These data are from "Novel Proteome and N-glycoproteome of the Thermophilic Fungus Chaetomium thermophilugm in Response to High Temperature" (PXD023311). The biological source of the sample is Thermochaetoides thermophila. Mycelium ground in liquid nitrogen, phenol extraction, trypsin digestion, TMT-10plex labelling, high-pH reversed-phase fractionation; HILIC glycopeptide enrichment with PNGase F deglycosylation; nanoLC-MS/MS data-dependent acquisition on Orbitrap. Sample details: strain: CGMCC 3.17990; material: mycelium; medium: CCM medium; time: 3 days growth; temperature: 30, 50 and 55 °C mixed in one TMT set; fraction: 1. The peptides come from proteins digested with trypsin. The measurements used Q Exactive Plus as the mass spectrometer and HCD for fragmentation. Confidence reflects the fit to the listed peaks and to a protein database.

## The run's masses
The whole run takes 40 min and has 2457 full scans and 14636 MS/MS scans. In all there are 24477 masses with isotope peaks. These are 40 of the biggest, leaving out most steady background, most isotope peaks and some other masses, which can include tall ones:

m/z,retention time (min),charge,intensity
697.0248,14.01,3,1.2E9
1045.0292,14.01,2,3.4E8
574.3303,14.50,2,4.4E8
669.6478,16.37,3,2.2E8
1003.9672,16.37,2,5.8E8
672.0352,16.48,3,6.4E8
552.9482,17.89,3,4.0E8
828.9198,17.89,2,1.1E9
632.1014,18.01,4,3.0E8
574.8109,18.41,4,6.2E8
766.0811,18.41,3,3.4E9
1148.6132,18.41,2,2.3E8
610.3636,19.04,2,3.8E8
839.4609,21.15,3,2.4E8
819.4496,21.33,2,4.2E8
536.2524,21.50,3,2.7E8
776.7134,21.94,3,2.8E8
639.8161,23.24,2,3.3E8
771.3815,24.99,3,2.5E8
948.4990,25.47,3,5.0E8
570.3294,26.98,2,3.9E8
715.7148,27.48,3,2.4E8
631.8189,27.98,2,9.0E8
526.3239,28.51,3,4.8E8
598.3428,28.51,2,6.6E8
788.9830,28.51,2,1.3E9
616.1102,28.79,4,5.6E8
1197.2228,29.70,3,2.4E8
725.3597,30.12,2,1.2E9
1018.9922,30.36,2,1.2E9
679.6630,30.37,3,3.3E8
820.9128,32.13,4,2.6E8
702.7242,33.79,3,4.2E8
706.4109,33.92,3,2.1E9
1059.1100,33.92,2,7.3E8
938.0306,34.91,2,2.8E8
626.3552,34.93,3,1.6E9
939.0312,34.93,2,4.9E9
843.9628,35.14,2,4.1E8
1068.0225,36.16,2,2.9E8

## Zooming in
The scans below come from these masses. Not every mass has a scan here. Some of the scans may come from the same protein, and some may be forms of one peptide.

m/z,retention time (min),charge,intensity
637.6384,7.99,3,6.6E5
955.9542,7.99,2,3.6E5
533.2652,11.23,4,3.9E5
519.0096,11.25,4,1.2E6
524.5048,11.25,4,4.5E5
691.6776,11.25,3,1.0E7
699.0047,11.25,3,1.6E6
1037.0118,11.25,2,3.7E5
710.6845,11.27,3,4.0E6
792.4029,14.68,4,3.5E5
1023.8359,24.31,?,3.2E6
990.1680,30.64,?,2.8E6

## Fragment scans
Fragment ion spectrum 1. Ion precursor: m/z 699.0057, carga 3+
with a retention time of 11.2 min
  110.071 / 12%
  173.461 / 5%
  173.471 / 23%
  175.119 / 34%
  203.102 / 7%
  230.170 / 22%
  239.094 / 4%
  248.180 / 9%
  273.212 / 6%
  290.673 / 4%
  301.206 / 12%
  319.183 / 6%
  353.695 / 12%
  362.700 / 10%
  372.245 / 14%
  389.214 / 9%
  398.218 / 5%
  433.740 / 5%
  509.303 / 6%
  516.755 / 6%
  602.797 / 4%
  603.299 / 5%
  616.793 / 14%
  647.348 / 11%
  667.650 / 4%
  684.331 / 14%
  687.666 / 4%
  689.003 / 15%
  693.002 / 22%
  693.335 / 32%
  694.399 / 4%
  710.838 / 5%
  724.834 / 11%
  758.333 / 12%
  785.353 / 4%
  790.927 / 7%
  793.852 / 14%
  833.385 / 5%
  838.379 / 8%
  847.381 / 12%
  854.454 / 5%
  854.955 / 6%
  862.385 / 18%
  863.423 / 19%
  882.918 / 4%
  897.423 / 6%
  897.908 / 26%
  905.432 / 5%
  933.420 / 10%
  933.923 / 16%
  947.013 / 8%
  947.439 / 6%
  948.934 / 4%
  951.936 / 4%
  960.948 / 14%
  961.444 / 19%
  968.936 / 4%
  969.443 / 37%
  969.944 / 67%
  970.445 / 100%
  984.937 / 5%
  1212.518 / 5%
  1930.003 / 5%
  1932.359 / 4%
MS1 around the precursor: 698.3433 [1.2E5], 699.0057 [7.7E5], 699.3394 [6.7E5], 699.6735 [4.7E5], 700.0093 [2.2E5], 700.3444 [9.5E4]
Fragment ions:
175.119 y1
693.335 parent-17^3
897.908 y19^2
693.002 parent-18^3
230.170 whole tag
961.444 b19^2 M+1
863.423 y8
862.385 y18^2
960.948 b19^2
793.852 y17^2
616.793 b12^2
372.245 b2
301.206 b1
847.381 b17^2
110.071 immonium H
758.333 y16^2
353.695 b6-18^2
647.348 y6
724.834 b14^2
362.700 b6^2
389.214 b7-18^2
838.379 b17-18^2
509.303 b3
319.183 b5^2
273.212 a1
398.218 b7^2
433.740 b8^2
1212.518 y12-17
290.673 b4^2
951.936 b19-18^2
Best match: (tmt)-AAHAGSAAGSAESETGSVQR with a sodium ion in place of a proton (+21.982 Da) (unlocalised) - 90%

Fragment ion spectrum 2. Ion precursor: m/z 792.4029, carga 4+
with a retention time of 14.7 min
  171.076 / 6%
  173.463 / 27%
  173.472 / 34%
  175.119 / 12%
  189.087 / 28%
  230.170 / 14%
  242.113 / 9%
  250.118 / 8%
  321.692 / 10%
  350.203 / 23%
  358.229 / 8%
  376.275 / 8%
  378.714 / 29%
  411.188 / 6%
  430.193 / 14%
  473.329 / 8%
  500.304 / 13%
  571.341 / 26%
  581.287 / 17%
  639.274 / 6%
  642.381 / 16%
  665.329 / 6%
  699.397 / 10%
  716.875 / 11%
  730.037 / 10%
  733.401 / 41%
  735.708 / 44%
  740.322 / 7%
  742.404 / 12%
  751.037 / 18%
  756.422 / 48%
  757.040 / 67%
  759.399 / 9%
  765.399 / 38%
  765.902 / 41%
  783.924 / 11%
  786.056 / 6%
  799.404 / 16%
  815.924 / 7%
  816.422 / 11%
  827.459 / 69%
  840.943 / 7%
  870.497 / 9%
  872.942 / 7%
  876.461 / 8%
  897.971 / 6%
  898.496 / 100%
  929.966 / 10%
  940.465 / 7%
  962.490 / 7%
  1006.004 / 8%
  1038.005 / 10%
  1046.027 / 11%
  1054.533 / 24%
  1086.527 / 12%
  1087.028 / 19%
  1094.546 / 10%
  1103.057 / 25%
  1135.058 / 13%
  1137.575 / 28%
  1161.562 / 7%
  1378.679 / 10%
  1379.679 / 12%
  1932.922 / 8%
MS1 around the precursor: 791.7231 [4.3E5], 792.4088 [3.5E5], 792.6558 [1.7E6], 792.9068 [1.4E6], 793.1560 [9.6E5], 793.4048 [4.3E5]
Fragment ions:
898.496 b9
827.459 b8
757.040 y21^3
756.422 b7
765.902 y14^2 M+1
733.401 y14-64^2
765.399 y14^2
571.341 b4
1103.057 y21-64^2
1054.533 y20-64^2
1087.028 y20^2 M+1
642.381 b5
230.170 whole tag
1135.058 y21^2
500.304 b3
1086.527 y20^2
175.119 y1
816.422 y15^2 M+1
783.924 y15-64^2
716.875 y13^2
1038.005 y19^2
929.966 y17^2
699.397 b6
870.497 a9
876.461 y8-64
1006.004 y19-64^2
358.229 b1
1161.562 y22-18^2
940.465 y8
872.942 y16^2
840.943 y16-64^2
815.924 y15^2
897.971 y17-64^2
411.188 int PPSE
639.274 int PPSENN
Best match: (tmt)-QAAAAGGAAPPSENNTPPPAARPTPPPM(ox)ER - 99%

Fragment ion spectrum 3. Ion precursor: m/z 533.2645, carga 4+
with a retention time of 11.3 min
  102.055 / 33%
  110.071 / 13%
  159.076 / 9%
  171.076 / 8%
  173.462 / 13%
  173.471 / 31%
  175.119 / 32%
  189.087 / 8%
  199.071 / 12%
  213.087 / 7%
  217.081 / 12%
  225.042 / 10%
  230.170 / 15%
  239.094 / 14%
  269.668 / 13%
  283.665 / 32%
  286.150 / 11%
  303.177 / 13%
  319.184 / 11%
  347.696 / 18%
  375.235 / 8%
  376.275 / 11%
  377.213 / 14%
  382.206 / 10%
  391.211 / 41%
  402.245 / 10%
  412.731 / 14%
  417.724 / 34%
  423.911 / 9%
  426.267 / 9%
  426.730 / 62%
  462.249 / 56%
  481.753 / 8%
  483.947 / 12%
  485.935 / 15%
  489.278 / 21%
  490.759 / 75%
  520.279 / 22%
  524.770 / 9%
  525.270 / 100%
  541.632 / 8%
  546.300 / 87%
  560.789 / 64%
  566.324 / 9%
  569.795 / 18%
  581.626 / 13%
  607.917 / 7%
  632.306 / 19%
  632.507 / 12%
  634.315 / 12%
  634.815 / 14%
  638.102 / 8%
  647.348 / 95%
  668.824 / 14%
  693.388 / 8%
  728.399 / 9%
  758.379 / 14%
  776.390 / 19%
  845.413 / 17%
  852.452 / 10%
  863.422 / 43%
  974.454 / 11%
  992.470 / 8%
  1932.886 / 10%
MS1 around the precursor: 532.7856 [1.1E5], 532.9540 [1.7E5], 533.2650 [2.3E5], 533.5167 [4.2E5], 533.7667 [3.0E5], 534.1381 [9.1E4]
Compared with scan 1, this peptide measures about 35.03 Da heavier. Shared peaks include scan 1's y1, y6 and y8. Shifted by that mass, divided by the ion's charge: scan 1's b12^2 to 634.315.
Fragment ions:
525.270 b10-18^2
647.348 y6
546.300 y5
490.759 b9^2
560.789 b11-18^2
426.730 b7^2
462.249 b8^2
863.422 y8
391.211 b6^2
417.724 b7-18^2
102.055 immonium E
283.665 b3^2
175.119 y1
489.278 y4
776.390 y7
569.795 b11^2
347.696 b5^2
845.413 y8-18
230.170 whole tag
758.379 y7-18
668.824 b13-18^2
634.815 b12^2 M+1
303.177 y2
110.071 immonium H
199.071 int ES-18
217.081 int ES
634.315 b12^2
319.184 b4^2
286.150 y2-17
974.454 y9-18
382.206 b6-18^2
852.452 b7
402.245 y3
159.076 int SA
566.324 b3
992.470 y9
189.087 int ES-28
481.753 b9-18^2
Best match: (tmt)-AAH(cam)AGSAAGSAESETGSVQR - 70%; another sequence or form - 30%

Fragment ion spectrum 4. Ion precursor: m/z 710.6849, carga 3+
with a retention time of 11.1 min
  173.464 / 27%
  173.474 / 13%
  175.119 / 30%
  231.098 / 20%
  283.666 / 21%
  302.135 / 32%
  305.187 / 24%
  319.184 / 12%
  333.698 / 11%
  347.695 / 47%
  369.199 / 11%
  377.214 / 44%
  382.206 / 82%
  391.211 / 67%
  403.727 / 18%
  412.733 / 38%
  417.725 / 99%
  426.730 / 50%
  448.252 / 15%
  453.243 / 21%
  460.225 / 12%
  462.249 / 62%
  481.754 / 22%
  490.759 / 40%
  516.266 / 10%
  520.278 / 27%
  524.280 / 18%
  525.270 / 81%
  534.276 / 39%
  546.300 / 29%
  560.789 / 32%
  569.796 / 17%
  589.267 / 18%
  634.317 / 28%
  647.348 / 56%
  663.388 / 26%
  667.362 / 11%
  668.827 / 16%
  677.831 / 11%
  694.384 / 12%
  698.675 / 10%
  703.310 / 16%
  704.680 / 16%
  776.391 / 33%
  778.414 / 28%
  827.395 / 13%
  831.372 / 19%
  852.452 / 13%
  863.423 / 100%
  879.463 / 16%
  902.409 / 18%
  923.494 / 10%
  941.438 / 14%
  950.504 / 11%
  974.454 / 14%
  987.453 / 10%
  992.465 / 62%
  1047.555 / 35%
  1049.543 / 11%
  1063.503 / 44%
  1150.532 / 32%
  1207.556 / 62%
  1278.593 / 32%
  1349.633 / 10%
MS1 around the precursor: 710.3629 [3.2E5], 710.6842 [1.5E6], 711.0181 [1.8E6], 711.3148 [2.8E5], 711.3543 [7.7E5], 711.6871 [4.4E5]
Against scan 1, the neutral mass is about 35.04 Da heavier. Shared peaks include that scan's y1, y6 and y8. Shifted by that mass, divided by the ion's charge: that scan's b12^2 to 634.317.
Fragment ions:
863.423 y8
417.725 b7-18^2
382.206 b6-18^2
525.270 b10-18^2
391.211 b6^2
992.465 y9
1207.556 y12
462.249 b8^2
647.348 y6
426.730 b7^2
347.695 b5^2
1063.503 y10
490.759 b9^2
534.276 b10^2
776.391 y7
1150.532 y11
560.789 b11-18^2
1278.593 y13
175.119 y1
546.300 y5
634.317 b12^2
481.754 b9-18^2
453.243 b8-18^2
283.666 b3^2
231.098 int ET
569.796 b11^2
668.827 b13-18^2
704.680 parent-18^3
974.454 y9-18
852.452 b7
319.184 b4^2
694.384 b5
677.831 b13^2
923.494 b8
1349.633 y14
Best match: (tmt)-AAH(cam)AGSAAGSAESETGSVQR - 70%; another sequence or form - 30%

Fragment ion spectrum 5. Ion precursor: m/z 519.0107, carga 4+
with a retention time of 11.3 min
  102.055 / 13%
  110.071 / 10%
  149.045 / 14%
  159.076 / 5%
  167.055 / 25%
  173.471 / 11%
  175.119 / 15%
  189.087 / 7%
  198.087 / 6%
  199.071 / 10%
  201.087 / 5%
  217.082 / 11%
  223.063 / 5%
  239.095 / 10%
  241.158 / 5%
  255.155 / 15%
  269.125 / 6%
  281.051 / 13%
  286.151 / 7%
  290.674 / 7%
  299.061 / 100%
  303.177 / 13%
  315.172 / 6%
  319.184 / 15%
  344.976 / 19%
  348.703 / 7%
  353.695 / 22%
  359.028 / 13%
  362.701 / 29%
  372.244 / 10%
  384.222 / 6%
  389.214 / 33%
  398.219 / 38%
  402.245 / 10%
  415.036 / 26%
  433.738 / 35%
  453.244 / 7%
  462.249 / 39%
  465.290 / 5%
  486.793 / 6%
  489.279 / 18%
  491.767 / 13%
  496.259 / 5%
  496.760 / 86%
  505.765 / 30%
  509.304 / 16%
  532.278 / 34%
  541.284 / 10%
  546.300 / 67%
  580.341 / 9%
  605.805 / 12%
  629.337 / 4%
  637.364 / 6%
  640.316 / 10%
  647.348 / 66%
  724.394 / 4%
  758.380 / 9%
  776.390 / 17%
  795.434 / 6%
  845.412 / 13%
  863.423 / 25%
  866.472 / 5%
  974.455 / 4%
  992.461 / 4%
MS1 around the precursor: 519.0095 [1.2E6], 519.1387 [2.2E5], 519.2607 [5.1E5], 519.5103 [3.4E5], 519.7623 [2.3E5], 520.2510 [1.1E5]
Against scan 1, this peptide measures about 21.98 Da lighter. The peaks in common include scan 1's b4^2, b5^2, b6^2, b7^2, b8^2, y1, y6 and y8. Moved by the same mass, divided by the ion's charge: that scan's b12^2 to 605.805.
Fragment ions:
496.760 b10-18^2
546.300 y5
647.348 y6
462.249 b9^2
398.219 b7^2
433.738 b8^2
532.278 b11-18^2
389.214 b7-18^2
505.765 b10^2
362.701 b6^2
863.423 y8
353.695 b6-18^2
489.279 y4
776.390 y7
509.304 b3
255.155 b3^2
175.119 y1
319.184 b5^2
102.055 immonium E
845.412 y8-18
303.177 y2
605.805 b12^2
217.082 int ES
372.244 b2
402.245 y3
110.071 immonium H
640.316 b13-18^2
541.284 b11^2
199.071 int ES-18
758.380 y7-18
580.341 b4
286.151 y2-17
189.087 int ES-28
453.244 b9-18^2
290.674 b4^2
637.364 b5
795.434 b7
315.172 y6-18^2
159.076 int SA
201.087 int AE
866.472 b8
724.394 b6
974.455 y9-18
992.461 y9
629.337 y6-18
Best match: (tmt)-AAHAGSAAGSAESETGSVQR - 99%

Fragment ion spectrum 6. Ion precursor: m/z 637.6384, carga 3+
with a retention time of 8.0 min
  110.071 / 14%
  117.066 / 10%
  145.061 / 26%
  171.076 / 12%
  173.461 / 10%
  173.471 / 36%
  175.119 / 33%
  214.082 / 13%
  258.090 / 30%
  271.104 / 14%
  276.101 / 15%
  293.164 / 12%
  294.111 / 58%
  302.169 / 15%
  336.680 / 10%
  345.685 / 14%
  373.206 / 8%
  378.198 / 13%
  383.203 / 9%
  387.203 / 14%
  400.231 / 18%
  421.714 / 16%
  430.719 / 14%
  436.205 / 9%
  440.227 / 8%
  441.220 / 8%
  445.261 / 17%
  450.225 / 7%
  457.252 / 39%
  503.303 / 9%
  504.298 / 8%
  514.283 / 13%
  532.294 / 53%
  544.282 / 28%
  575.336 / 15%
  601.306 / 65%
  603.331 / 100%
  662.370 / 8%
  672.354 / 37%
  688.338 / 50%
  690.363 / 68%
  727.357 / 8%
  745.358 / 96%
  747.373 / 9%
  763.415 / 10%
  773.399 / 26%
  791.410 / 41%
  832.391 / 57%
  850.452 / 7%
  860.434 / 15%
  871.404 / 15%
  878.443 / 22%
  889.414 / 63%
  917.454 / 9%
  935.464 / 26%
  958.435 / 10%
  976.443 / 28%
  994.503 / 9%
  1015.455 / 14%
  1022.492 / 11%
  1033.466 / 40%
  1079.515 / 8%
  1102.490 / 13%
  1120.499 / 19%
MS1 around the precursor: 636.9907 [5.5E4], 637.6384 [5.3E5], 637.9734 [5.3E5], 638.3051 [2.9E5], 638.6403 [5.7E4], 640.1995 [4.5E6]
Fragment ions:
603.331 b4
745.358 y9
690.363 b5
601.306 y7
889.414 y11
832.391 y10
532.294 b3
688.338 y8
791.410 b6
1033.466 y13
457.252 y5
672.354 b5-18
175.119 y1
544.282 y6
976.443 y12
773.399 b6-18
935.464 b8
145.061 int SG
878.443 b7
1120.499 y14
400.231 y4
445.261 b2
860.434 b7-18
575.336 a4
871.404 y11-18
1015.455 y13-18
514.283 b3-18
1102.490 y14-18
1022.492 b9
763.415 a6
117.066 int SG-28
958.435 y12-18
436.205 y11-18^2
383.203 y4-17
994.503 a9
917.454 b8-18
504.298 a3
662.370 a5
1079.515 b10
440.227 y5-17
850.452 a7
Best match: (tmt)-TNSASTSGSGSGSGSGPGAR - 99%

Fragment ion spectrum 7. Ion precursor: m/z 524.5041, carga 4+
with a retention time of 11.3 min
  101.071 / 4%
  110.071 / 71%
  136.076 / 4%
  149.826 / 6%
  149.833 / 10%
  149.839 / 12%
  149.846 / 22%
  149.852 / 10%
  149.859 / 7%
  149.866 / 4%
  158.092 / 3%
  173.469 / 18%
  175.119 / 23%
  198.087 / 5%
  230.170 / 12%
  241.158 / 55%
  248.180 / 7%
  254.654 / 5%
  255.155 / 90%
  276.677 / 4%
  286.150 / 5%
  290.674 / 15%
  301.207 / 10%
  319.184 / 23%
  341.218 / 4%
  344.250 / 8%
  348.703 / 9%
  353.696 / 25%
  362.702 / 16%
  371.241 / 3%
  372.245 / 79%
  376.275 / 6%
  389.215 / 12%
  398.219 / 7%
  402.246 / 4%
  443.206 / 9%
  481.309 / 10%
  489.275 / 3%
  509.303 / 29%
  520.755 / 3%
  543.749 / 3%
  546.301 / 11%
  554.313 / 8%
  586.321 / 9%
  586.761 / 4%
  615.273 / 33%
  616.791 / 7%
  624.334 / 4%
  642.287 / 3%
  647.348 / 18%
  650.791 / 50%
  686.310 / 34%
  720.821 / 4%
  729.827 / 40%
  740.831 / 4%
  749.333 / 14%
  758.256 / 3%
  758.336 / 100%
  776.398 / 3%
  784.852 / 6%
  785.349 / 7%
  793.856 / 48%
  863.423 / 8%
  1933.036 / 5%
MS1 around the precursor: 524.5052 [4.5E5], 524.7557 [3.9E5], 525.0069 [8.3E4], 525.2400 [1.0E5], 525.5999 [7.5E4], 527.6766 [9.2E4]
Same neutral mass as scan 1, at another charge and at about the same time. Shared peaks include that scan's b6^2, b7^2, b12^2, y1, y6, y8, y16^2 and y17^2.
Fragment ions:
758.336 y16^2
255.155 b3^2
372.245 b2
110.071 immonium H
650.791 y13^2
793.856 y17^2
729.827 y15^2
686.310 y14^2
615.273 y12^2
509.303 b3
353.696 b6-18^2
319.184 b5^2
175.119 y1
647.348 y6
362.702 b6^2
290.674 b4^2
749.333 y16-18^2
389.215 b7-18^2
230.170 whole tag
546.301 y5
301.207 b1
481.309 a3
863.423 y8
344.250 a2
616.791 b12^2
785.349 y17-18^2 M+1
398.219 b7^2
784.852 y17-18^2
286.150 y2-17
101.071 immonium Q
720.821 y15-18^2
586.761 y11^2
402.246 y3
776.398 y7
158.092 y1-17
489.275 y4
Best match: (tmt)-AAHAGSAAGSAESETGSVQR with a sodium ion in place of a proton (+21.982 Da); the site is not settled - 90%

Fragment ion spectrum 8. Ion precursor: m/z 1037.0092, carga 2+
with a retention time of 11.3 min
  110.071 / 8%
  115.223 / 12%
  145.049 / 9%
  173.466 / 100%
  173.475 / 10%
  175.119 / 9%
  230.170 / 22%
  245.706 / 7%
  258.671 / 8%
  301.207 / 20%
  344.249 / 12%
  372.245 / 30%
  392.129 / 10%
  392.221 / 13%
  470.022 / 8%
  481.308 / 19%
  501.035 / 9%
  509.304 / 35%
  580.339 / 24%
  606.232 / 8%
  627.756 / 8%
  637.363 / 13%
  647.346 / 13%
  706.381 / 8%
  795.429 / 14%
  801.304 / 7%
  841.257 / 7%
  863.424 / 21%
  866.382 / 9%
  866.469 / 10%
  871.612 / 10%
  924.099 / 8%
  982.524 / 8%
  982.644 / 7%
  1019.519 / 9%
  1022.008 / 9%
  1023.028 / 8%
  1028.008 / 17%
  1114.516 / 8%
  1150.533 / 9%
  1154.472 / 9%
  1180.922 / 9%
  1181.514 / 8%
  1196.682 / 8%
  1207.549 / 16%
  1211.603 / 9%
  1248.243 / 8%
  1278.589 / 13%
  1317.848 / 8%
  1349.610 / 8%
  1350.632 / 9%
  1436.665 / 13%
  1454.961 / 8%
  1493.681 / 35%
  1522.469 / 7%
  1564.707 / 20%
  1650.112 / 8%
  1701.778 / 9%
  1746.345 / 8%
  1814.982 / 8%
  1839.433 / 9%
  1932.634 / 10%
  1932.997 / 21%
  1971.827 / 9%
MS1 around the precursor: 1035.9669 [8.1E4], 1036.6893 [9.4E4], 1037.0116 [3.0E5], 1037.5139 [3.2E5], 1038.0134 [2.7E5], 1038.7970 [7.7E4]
The same neutral mass as scan 5, at another charge and at about the same time. Shared peaks include scan 5's b3, b4, b5, b7, b8, y1, y6 and y8.
Fragment ions:
509.304 b3
1493.681 y16
372.245 b2
580.339 b4
230.170 whole tag
863.424 y8
1564.707 y17
301.207 b1
481.308 a3
1028.008 parent-18^2
1207.549 y12
795.429 b7
1278.589 y13
637.363 b5
647.346 y6
1436.665 y15
344.249 a2
866.469 b8
1150.533 y11
1701.778 y18
175.119 y1
110.071 immonium H
706.381 b6-18
Best match: (tmt)-AAHAGSAAGSAESETGSVQR - 99%

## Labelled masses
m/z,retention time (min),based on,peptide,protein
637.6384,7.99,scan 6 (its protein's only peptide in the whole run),(tmt)-TNSASTSGSGSGSGSGPGAR,Methyltransferase domain-containing protein (G0SH32) (rests on one peptide)
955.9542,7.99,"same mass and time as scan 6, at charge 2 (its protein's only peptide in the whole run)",(tmt)-TNSASTSGSGSGSGSGPGAR,Methyltransferase domain-containing protein (G0SH32) (rests on one peptide)
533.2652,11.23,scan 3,(tmt)-AAH(cam)AGSAAGSAESETGSVQR (uncertain),"TIF32, if the peptide is right"
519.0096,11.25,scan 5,(tmt)-AAHAGSAAGSAESETGSVQR,TIF32
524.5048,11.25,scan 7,(tmt)-AAHAGSAAGSAESETGSVQR with a sodium ion in place of a proton (+21.982 Da) (unlocalised),TIF32
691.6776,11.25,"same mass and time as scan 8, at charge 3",(tmt)-AAHAGSAAGSAESETGSVQR,TIF32
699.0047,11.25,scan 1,(tmt)-AAHAGSAAGSAESETGSVQR + a sodium ion in place of a proton (+21.982 Da) (site open),TIF32
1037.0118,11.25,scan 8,(tmt)-AAHAGSAAGSAESETGSVQR,TIF32
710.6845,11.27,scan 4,(tmt)-AAH(cam)AGSAAGSAESETGSVQR (uncertain),"TIF32, if the peptide is right"
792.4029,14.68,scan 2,(tmt)-QAAAAGGAAPPSENNTPPPAARPTPPPM(ox)ER,TIF32
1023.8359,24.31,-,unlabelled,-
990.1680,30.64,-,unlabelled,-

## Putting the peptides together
- Scans 1, 2, 5, 7 and 8: 2 peptides of Eukaryotic translation initiation factor 3 subunit A (TIF32, G0SHB1, Chaetomium thermophilum). These scans cover residues 524-543 and 943-972 of its 1086 residues. Scans 3 and 4 may belong here too.